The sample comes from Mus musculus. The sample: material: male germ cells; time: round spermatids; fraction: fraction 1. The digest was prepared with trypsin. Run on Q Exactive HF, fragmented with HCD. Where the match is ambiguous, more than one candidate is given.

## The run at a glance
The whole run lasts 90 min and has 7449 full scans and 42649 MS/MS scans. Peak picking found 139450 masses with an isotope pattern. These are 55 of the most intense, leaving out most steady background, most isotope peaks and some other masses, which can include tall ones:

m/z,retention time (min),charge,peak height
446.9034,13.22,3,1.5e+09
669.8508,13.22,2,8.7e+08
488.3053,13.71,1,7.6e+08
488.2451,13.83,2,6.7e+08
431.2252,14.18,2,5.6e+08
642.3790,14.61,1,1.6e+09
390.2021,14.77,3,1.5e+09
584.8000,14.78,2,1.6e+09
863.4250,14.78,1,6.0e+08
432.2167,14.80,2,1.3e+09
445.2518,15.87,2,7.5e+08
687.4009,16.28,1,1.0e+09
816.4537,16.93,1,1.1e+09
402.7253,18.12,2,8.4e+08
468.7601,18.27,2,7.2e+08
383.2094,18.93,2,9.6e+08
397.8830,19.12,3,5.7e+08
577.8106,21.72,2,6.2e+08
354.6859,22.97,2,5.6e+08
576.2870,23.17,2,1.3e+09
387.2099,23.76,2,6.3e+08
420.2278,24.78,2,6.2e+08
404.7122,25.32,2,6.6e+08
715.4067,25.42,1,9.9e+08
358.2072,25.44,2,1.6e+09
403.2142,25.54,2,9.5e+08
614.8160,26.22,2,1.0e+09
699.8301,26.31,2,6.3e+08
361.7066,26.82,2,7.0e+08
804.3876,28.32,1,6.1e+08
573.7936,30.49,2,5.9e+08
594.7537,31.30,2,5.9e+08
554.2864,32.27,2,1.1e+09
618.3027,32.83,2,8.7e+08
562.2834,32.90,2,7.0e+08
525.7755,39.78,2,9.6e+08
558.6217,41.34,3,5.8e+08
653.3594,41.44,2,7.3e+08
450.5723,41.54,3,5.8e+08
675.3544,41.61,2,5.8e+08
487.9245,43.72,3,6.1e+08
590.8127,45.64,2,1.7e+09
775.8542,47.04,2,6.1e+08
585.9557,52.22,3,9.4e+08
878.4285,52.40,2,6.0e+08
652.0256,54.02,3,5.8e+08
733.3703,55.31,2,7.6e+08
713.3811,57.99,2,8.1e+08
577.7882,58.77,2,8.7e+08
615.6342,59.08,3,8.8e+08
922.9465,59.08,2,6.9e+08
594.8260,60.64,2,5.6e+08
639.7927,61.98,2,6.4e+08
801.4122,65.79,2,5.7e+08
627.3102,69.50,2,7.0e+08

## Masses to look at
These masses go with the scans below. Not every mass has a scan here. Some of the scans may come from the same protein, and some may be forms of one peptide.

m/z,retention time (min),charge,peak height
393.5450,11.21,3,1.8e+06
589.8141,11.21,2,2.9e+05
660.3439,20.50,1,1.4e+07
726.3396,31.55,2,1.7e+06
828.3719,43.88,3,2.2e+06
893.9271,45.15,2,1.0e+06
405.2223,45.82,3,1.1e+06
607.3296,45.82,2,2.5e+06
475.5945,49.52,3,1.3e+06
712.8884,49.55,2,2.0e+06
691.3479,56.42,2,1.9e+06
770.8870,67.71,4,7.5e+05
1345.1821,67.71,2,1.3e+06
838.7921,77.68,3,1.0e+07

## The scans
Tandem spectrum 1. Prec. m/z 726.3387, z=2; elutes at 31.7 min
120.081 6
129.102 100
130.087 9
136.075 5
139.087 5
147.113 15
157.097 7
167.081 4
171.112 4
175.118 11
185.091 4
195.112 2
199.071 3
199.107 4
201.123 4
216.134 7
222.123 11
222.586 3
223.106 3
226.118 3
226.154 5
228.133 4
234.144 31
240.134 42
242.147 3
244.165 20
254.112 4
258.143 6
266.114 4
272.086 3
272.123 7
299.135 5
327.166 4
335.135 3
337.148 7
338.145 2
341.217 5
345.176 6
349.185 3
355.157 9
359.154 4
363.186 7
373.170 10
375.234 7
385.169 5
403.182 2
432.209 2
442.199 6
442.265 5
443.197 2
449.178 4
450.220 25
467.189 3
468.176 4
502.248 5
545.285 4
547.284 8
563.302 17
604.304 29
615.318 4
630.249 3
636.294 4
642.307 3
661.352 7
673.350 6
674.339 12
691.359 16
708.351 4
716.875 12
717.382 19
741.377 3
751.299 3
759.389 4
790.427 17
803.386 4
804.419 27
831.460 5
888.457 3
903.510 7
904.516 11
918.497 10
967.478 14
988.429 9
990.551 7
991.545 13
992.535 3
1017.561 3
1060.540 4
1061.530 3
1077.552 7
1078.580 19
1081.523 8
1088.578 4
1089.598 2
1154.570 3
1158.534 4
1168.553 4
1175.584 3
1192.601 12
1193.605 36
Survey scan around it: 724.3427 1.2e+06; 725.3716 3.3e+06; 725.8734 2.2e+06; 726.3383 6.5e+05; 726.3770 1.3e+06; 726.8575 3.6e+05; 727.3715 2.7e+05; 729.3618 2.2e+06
Peak labels: 175.118 [y1], 349.185 [y3], 547.284 [y5], 604.304 [y6], 717.382 [y7], 804.419 [y8], 967.478 [y9], 1081.523 [y10], 1168.553 [y11], 266.114 [b3-H2O], 467.189 [b5-H2O], 468.176 [b5-NH3], 630.249 [b6-H2O], 136.075 [immonium Y]
Proposed sequence: EGPSNYSIGPTSSR [99%]
Protein: a variant or close relative of Activating transcription factor 7-interacting protein 2 (Atf7ip2, Q3UL97)

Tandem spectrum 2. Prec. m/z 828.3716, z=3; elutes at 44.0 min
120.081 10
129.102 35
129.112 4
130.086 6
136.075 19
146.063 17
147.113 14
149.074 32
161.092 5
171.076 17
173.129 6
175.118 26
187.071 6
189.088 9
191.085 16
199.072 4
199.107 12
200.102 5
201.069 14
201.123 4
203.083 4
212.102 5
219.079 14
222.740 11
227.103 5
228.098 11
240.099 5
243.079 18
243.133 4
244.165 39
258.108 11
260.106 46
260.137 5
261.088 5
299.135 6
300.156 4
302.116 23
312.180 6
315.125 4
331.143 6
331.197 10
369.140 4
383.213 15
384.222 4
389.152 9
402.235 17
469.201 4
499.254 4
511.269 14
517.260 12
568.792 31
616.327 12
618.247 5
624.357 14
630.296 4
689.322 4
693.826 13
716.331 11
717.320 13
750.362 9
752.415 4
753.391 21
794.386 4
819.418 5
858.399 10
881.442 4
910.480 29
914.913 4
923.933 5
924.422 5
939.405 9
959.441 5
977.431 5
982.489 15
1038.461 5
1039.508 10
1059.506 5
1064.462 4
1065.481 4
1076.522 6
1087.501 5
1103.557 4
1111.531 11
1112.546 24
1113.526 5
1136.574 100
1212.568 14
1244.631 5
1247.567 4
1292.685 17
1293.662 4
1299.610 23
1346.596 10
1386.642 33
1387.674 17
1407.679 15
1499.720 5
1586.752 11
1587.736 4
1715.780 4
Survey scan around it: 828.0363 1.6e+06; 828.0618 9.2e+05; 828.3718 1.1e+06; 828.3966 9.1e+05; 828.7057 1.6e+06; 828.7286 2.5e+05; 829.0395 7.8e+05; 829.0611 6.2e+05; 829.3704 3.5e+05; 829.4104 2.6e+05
Peak labels: 147.113 [y1], 244.165 [y2], 331.197 [y3], 402.235 [y4], 517.260 [y5], 616.327 [y6], 753.391 [y7], 881.442 [y8], 982.489 [y9], 1111.531 [y10], 1212.568 [y11], 1299.610 [y12], 1386.642 [y13], 693.826 [y13++], 1499.720 [y14], 750.362 [y14++], 1586.752 [y15], 1715.780 [y16], 858.399 [y16++], 923.933 [y17++], 959.441 [y18++], 1038.461 [y20++], 219.079 [b2], 129.102 [y1-H2O], 130.086 [y1-NH3], 384.222 [y4-H2O], 499.254 [y5-H2O], 300.156 [y6-NH3++], 914.913 [y17-H2O++], 201.069 [b2-H2O], 302.116 [b3-H2O], 389.152 [b4-H2O], 618.247 [b7-H2O], 191.085 [a2]
Proposed sequence: MSTSGTAMESLSSTETQHVDASPK as its M+1 isotope [99%]
Protein: Zinc finger and SCAN domain-containing protein 21 (Zscan21, Q07231)

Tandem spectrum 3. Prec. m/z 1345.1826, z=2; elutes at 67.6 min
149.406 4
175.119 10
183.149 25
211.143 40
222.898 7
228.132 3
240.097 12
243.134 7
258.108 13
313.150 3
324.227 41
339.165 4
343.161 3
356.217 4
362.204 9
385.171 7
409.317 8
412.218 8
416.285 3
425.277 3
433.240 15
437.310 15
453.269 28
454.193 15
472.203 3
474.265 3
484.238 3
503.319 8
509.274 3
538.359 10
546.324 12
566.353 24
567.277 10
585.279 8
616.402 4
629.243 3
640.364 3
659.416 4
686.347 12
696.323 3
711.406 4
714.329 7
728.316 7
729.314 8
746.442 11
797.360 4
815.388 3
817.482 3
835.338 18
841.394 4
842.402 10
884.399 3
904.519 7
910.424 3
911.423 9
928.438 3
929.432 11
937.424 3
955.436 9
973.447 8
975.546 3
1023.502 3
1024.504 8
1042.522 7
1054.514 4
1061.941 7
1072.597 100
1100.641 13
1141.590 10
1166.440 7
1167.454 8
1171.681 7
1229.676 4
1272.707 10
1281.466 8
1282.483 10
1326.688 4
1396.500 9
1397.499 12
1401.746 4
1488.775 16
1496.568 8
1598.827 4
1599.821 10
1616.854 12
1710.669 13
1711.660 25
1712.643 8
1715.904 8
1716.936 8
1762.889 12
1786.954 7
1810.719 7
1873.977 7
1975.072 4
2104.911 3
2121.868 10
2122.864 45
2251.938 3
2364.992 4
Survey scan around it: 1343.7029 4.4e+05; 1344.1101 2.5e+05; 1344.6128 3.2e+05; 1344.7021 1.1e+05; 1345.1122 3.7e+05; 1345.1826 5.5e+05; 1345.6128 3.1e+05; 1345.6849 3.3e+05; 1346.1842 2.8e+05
Peak labels: 362.204 [y3], 433.240 [y4], 546.324 [y5], 659.416 [y6], 746.442 [y7], 817.482 [y8], 904.519 [y9], 975.546 [y10], 1072.597 [y11], 1171.681 [y12], 1272.707 [y13], 1401.746 [y14], 1488.775 [y15], 1616.854 [y16], 1715.904 [y17], 1786.954 [y18], 1873.977 [y19], 1975.072 [y20], 258.108 [b2], 472.203 [b4], 585.279 [b5], 714.329 [b6], 815.388 [b7], 973.447 [b9], 1598.827 [y16-H2O], 1599.821 [y16-NH3], 240.097 [b2-H2O], 339.165 [b3-H2O], 454.193 [b4-H2O], 567.277 [b5-H2O], 696.323 [b6-H2O], 797.360 [b7-H2O], 884.399 [b8-H2O], 955.436 [b9-H2O], 1054.514 [b10-H2O], 343.161 [int. QVD]
Proposed sequence: EQVDLETSAVQSETVPASASLLASQK as its M+1 isotope [99%]
Protein: Poly(A) polymerase alpha (Papola, Q61183)

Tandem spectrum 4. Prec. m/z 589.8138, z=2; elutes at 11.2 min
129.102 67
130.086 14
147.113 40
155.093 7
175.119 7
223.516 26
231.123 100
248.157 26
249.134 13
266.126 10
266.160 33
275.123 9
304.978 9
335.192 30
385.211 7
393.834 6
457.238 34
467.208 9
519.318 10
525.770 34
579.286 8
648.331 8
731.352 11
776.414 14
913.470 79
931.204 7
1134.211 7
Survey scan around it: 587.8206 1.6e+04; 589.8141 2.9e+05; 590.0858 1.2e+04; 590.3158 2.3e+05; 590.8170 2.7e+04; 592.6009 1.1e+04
Peak labels: 147.113 [y1], 248.157 [y2], 335.192 [y3], 519.318 [y5], 776.414 [y7], 913.470 [y8], 457.238 [y8++], 525.770 [y9++], 266.160 [b2], 731.352 [b6], 129.102 [y1-H2O], 130.086 [y1-NH3], 249.134 [b2-NH3], 385.211 [b3-H2O], 266.126 [int. HQ], 275.123 [int. HH]
Proposed sequence: KHHQEALSTK [99%]
Protein: Myb-binding protein 1A (Mybbp1a, Q7TPV4)

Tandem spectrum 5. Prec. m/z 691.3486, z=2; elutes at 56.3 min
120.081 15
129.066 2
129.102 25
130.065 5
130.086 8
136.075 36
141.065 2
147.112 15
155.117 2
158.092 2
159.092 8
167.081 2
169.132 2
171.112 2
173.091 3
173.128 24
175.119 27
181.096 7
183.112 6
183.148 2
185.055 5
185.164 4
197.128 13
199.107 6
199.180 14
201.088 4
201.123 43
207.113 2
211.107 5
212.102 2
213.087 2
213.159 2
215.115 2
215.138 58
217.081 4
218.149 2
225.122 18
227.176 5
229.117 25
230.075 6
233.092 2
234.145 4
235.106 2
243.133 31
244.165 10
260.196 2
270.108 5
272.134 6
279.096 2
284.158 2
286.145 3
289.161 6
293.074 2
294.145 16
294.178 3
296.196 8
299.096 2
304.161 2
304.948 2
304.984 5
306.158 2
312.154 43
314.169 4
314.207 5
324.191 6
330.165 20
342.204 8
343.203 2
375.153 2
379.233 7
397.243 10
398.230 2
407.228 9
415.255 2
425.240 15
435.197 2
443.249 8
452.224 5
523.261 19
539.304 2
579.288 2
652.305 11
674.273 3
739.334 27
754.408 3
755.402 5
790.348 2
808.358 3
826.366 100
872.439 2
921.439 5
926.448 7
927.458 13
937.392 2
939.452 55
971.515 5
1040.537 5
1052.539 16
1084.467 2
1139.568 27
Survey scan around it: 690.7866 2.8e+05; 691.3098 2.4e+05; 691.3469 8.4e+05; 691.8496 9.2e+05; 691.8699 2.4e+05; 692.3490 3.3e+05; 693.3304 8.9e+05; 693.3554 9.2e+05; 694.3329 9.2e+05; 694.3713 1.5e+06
Peak labels: 175.119 [y1], 289.161 [y2], 452.224 [y3], 523.261 [y4], 652.305 [y5], 739.334 [y6], 826.366 [y7], 939.452 [y8], 1052.539 [y9], 1139.568 [y10], 243.133 [b2], 330.165 [b3], 443.249 [b4], 158.092 [y1-NH3], 272.134 [y2-NH3], 435.197 [y3-NH3], 808.358 [y7-H2O], 921.439 [y8-H2O], 225.122 [b2-H2O], 312.154 [b3-H2O], 425.240 [b4-H2O], 215.138 [a2], 415.255 [a4], 173.091 [int. EA-CO], 173.128 [int. LS-CO], 183.112 [int. LS-H2O], 199.180 [int. LL-CO], 201.088 [int. EA], 201.123 [int. LS], 207.113 [int. AY-CO], 217.081 [int. SE], 227.176 [int. LL], 235.106 [int. AY], 296.196 [int. LSL-H2O], 314.207 [int. LSL], 375.153 [int. SSEA], 136.075 [immonium Y]
Proposed sequence: ELSLLSSEAYNR [99%]
Protein: Serine/threonine-protein kinase haspin (Haspin, Q9Z0R0)

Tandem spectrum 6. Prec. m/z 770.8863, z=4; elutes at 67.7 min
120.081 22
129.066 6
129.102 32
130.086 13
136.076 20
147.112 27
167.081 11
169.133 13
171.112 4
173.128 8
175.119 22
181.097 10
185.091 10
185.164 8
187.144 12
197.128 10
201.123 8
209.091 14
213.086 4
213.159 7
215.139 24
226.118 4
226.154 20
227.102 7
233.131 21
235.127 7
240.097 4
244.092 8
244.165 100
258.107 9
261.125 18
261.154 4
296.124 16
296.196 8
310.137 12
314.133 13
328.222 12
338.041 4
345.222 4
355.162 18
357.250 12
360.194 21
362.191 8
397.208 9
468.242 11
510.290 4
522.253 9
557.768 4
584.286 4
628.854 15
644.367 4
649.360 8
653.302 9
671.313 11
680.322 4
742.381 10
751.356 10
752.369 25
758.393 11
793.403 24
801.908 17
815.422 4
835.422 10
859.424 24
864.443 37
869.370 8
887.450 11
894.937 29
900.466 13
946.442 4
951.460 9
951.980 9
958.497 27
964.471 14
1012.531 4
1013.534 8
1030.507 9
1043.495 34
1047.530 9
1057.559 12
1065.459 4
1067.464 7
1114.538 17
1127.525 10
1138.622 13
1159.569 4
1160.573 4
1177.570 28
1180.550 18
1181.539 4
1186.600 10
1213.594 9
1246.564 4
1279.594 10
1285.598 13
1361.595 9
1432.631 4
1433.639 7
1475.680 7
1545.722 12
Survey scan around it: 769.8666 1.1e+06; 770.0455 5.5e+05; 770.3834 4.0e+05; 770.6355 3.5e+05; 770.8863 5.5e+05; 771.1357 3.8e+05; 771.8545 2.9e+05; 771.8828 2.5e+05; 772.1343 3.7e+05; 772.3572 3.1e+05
Peak labels: 147.112 [y1], 244.165 [y2], 357.250 [y3], 649.360 [y11++], 758.393 [y13++], 801.908 [y14++], 859.424 [y15++], 894.937 [y16++], 468.242 [b4], 793.403 [b7], 864.443 [b8], 1177.570 [b11], 129.102 [y1-H2O], 130.086 [y1-NH3], 226.154 [y2-H2O], 1030.507 [b10-H2O], 1159.569 [b11-H2O], 1545.722 [b15-H2O], 296.124 [int. PSE-H2O], 314.133 [int. PSE], 355.162 [int. PEQ], 397.208 [int. PVEA], 680.322 [int. PEQPVE], 1160.573 [b11-H2O M+1]
Proposed sequence: LPEQPVEAPSEIADSSMTRPQESLELPK as its M+2 isotope [90%]
Protein: Protein SON (Son, Q9QX47)

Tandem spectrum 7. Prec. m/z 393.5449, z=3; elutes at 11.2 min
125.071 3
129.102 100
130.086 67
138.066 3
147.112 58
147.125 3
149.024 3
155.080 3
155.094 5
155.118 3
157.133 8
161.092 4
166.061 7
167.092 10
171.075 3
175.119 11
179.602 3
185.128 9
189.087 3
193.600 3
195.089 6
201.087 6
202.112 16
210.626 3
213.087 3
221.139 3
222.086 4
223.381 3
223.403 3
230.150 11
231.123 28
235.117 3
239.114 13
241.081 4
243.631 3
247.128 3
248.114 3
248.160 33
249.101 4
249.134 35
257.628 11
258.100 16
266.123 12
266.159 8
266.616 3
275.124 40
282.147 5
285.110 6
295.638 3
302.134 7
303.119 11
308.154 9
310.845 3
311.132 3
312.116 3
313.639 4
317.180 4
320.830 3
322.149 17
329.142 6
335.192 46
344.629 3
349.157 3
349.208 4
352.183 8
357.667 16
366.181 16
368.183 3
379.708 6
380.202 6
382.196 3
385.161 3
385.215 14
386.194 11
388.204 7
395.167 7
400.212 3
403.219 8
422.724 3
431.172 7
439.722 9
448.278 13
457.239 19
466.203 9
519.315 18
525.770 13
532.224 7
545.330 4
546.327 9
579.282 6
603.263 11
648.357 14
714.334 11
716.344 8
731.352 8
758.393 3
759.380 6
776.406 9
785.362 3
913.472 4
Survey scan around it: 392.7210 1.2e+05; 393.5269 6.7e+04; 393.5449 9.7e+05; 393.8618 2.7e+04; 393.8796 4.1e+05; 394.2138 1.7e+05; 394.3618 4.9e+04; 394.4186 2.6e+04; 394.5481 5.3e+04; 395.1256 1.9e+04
The same neutral mass as scan 4, at another charge and at about the same time. Shared peaks include that scan's y1, y2, y3, y5, y7, y8, y8++ and y9++.
Peak labels: 147.112 [y1], 248.160 [y2], 335.192 [y3], 448.278 [y4], 519.315 [y5], 648.357 [y6], 776.406 [y7], 913.472 [y8], 457.239 [y8++], 525.770 [y9++], 266.159 [b2], 403.219 [b3], 202.112 [b3++], 731.352 [b6], 366.181 [b6++], 422.724 [b7++], 129.102 [y1-H2O], 130.086 [y1-NH3], 230.150 [y2-H2O], 317.180 [y3-H2O], 758.393 [y7-H2O], 759.380 [y7-NH3], 379.708 [y7-H2O++], 380.202 [y7-NH3++], 249.134 [b2-NH3], 125.071 [b2-NH3++], 385.215 [b3-H2O], 386.194 [b3-NH3], 193.600 [b3-NH3++], 257.628 [b4-NH3++], 322.149 [b5-NH3++], 714.334 [b6-NH3], 357.667 [b6-NH3++], 157.133 [int. AL-CO], 161.092 [int. ST-CO], 171.075 [int. ST-H2O], 185.128 [int. AL], 189.087 [int. ST], 201.087 [int. EA], 247.128 [int. HH-CO], 266.123 [int. HQ], 275.124 [int. HH], 395.167 [int. HQE], 466.203 [int. HQEA], 532.224 [int. HHQE]
Proposed sequence: KHHQEALSTK [99%]
Protein: Myb-binding protein 1A (Mybbp1a, Q7TPV4)

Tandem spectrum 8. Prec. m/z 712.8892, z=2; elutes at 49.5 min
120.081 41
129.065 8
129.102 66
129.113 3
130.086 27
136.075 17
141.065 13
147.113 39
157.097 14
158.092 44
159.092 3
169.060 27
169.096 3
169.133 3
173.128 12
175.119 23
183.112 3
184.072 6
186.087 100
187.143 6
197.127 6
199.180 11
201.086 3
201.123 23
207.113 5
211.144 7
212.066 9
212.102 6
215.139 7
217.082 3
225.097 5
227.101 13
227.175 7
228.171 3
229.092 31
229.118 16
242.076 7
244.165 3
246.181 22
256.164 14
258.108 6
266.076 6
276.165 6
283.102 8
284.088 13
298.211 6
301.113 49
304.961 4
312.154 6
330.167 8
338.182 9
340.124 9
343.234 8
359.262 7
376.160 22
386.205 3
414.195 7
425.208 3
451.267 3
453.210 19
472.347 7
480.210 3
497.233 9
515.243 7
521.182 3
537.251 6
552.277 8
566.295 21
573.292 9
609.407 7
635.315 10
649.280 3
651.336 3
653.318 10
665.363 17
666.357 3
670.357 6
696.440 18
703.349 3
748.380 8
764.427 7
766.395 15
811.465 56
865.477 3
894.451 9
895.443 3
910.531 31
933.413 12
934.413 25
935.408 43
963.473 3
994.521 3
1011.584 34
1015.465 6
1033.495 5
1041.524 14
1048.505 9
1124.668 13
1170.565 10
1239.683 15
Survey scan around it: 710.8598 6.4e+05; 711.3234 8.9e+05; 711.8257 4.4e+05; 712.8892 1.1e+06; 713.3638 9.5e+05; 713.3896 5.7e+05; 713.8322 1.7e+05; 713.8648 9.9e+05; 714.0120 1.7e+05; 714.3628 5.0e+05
Peak labels: 147.113 [y1], 246.181 [y2], 359.262 [y3], 472.347 [y4], 609.407 [y5], 696.440 [y6], 811.465 [y7], 910.531 [y8], 1011.584 [y9], 1124.668 [y10], 1239.683 [y11], 186.087 [b2], 301.113 [b3], 414.195 [b4], 515.243 [b5], 129.102 [y1-H2O], 130.086 [y1-NH3], 228.171 [y2-H2O], 169.060 [b2-NH3], 283.102 [b3-H2O], 284.088 [b3-NH3], 497.233 [b5-H2O], 935.408 [b9-H2O], 1048.505 [b10-H2O], 158.092 [a2], 386.205 [a4], 173.128 [int. TV-CO], 183.112 [int. TV-H2O], 187.143 [int. LT-CO], 197.127 [int. LT-H2O], 199.180 [int. LI-CO], 201.123 [int. TV], 215.139 [int. LT], 225.097 [int. SH], 227.175 [int. LI], 229.118 [int. DL], 312.154 [int. DLT-H2O], 330.167 [int. DLT], 338.182 [int. SHL], 340.124 [int. N(+0.98)SH], 451.267 [int. SHLI], 453.210 [int. N(+0.98)SHL]
Proposed sequence: NADLTVN(+0.98)SHLIVK [99%]
Protein: Protein SON (Son, Q9QX47)

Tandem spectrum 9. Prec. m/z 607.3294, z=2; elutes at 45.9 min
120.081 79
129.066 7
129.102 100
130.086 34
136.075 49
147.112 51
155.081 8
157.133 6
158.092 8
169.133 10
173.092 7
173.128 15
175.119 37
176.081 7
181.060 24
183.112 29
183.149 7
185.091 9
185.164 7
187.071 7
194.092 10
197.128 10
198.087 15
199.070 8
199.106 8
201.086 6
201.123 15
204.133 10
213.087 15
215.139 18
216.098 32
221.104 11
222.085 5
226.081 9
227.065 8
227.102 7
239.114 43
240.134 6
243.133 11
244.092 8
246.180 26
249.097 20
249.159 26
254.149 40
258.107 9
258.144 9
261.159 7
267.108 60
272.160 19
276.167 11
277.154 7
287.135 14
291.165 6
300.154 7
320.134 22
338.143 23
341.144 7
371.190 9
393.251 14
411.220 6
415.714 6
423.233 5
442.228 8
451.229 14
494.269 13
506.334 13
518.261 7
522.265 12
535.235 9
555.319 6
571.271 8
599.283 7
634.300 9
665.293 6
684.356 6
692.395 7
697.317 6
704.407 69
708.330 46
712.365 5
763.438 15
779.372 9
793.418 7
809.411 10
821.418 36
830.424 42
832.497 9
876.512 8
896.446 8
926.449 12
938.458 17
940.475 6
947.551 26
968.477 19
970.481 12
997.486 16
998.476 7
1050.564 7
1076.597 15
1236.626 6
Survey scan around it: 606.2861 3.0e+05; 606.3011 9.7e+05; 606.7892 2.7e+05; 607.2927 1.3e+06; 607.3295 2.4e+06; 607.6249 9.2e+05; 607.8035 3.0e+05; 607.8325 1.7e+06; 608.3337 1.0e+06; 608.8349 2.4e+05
Peak labels: 147.112 [y1], 246.180 [y2], 393.251 [y3], 506.334 [y4], 692.395 [y6], 763.438 [y7], 876.512 [y8], 947.551 [y9], 1076.597 [y10], 267.108 [b2], 338.143 [b3], 451.229 [b4], 522.265 [b5], 708.330 [b7], 821.418 [b8], 968.477 [b9], 129.102 [y1-H2O], 130.086 [y1-NH3], 249.097 [b2-H2O], 320.134 [b3-H2O], 239.114 [a2], 423.233 [a4], 494.269 [a5], 793.418 [a8], 258.107 [int. AGE], 300.154 [int. GEL], 371.190 [int. IAGE], 120.081 [immonium F]
Proposed sequence: HEAIAGELFVK [99%]
Protein: Activating transcription factor 7-interacting protein 2 (Atf7ip2, Q3UL97)
Probably co-isolated: ISALPVVDESGK, charge 2, m/z 607.83; its peaks: 201.123 [b2], 204.133 [y2], 272.160 [b3], 291.165 [y3], 535.235 [y5], 634.300 [y6], 830.424 [y8]

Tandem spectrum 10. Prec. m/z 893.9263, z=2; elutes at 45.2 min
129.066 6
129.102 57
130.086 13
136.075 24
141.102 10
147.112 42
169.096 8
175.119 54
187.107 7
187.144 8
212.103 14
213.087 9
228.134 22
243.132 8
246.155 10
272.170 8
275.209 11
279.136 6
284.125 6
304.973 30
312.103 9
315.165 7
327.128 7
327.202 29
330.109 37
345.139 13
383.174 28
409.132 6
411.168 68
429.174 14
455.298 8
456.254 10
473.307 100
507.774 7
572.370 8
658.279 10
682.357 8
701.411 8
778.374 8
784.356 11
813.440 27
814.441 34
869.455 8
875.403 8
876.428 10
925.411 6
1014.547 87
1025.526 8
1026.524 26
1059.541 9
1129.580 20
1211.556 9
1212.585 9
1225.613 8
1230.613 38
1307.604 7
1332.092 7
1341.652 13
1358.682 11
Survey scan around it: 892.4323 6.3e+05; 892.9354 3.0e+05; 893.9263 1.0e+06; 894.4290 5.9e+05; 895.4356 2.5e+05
Peak labels: 147.112 [y1], 275.209 [y2], 473.307 [y4], 572.370 [y5], 701.411 [y6], 1014.547 [y9], 507.774 [y9++], 1129.580 [y10], 1230.613 [y11], 1358.682 [y12], 330.109 [b3], 429.174 [b4], 658.279 [b6], 129.102 [y1-H2O], 130.086 [y1-NH3], 455.298 [y4-H2O], 1341.652 [y12-NH3], 312.103 [b3-H2O], 411.168 [b4-H2O], 169.096 [int. VS-H2O], 187.107 [int. VS], 213.087 [int. DP], 228.134 [int. VQ], 315.165 [int. SVQ], 327.128 [int. QTD-H2O], 327.202 [int. PTK], 345.139 [int. QTD]
Proposed sequence: C(+39.99)VSVQTDPTDEVPTKK [70%]; other [30%]
Protein: Protein SON (Son, Q9QX47), if the peptide is right

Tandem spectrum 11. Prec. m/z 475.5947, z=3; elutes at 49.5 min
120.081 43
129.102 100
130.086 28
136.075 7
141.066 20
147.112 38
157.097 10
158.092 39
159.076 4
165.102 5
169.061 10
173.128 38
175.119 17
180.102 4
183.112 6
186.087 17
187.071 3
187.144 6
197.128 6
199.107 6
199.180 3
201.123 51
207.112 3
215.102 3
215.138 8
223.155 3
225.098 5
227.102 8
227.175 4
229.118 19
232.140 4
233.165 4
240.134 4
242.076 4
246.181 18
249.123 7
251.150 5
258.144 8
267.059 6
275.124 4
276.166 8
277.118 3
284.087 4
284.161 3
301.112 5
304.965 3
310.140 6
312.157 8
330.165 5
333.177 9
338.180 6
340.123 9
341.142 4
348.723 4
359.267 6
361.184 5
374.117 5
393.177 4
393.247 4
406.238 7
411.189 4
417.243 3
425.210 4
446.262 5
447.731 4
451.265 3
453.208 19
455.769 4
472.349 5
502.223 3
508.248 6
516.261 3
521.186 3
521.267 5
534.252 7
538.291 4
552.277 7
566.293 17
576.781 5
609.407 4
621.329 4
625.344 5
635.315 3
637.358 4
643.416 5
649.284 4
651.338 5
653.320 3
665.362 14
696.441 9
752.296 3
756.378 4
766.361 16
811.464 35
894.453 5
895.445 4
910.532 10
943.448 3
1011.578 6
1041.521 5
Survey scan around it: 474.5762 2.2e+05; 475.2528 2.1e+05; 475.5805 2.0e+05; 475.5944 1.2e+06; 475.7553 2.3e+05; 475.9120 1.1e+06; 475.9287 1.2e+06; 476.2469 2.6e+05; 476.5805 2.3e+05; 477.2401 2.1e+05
The same neutral mass as scan 8, in a different charge state and at about the same time. Shared peaks include scan 8's y2, y3, y4, y5, y6, y7, y8 and y9.
Peak labels: 147.112 [y1], 246.181 [y2], 359.267 [y3], 472.349 [y4], 609.407 [y5], 696.441 [y6], 348.723 [y6++], 811.464 [y7], 406.238 [y7++], 910.532 [y8], 455.769 [y8++], 1011.578 [y9], 186.087 [b2], 301.112 [b3], 129.102 [y1-H2O], 130.086 [y1-NH3], 169.061 [b2-NH3], 284.087 [b3-NH3], 158.092 [a2], 312.157 [int. DLT-H2O], 330.165 [int. DLT], 338.180 [int. SHL], 340.123 [int. N(+0.98)SH], 451.265 [int. SHLI], 453.208 [int. N(+0.98)SHL]
Proposed sequence: NADLTVN(+0.98)SHLIVK [99%]
Protein: Protein SON (Son, Q9QX47)

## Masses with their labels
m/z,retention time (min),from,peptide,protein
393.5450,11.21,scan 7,KHHQEALSTK,Mybbp1a
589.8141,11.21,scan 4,KHHQEALSTK,Mybbp1a
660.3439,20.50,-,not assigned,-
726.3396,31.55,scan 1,EGPSNYSIGPTSSR,a variant or close relative of Atf7ip2
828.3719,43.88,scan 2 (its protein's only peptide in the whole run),MSTSGTAMESLSSTETQHVDASPK as its M+1 isotope,Zscan21 (rests on one peptide)
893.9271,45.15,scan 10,C(+39.99)VSVQTDPTDEVPTKK (uncertain),"Son, if the peptide is right"
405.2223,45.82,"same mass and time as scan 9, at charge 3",HEAIAGELFVK,Atf7ip2
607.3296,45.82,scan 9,HEAIAGELFVK,Atf7ip2
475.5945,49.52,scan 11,NADLTVN(+0.98)SHLIVK,Son
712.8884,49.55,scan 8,NADLTVN(+0.98)SHLIVK,Son
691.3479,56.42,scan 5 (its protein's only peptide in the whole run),ELSLLSSEAYNR,Haspin (rests on one peptide)
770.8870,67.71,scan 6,LPEQPVEAPSEIADSSMTRPQESLELPK as its M+2 isotope,Son
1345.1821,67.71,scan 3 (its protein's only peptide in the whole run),EQVDLETSAVQSETVPASASLLASQK as its M+1 isotope,Papola (rests on one peptide)
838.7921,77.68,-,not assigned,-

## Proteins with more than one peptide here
- Scans 1 and 9: 2 peptides of Activating transcription factor 7-interacting protein 2 (Atf7ip2, Q3UL97) or of its close relatives.
- Scans 6, 8 and 11: 2 peptides of Protein SON (Son, Q9QX47). These scans cover residues 334-361 and 1560-1572 of its 2444 residues. Scan 10 may belong here too.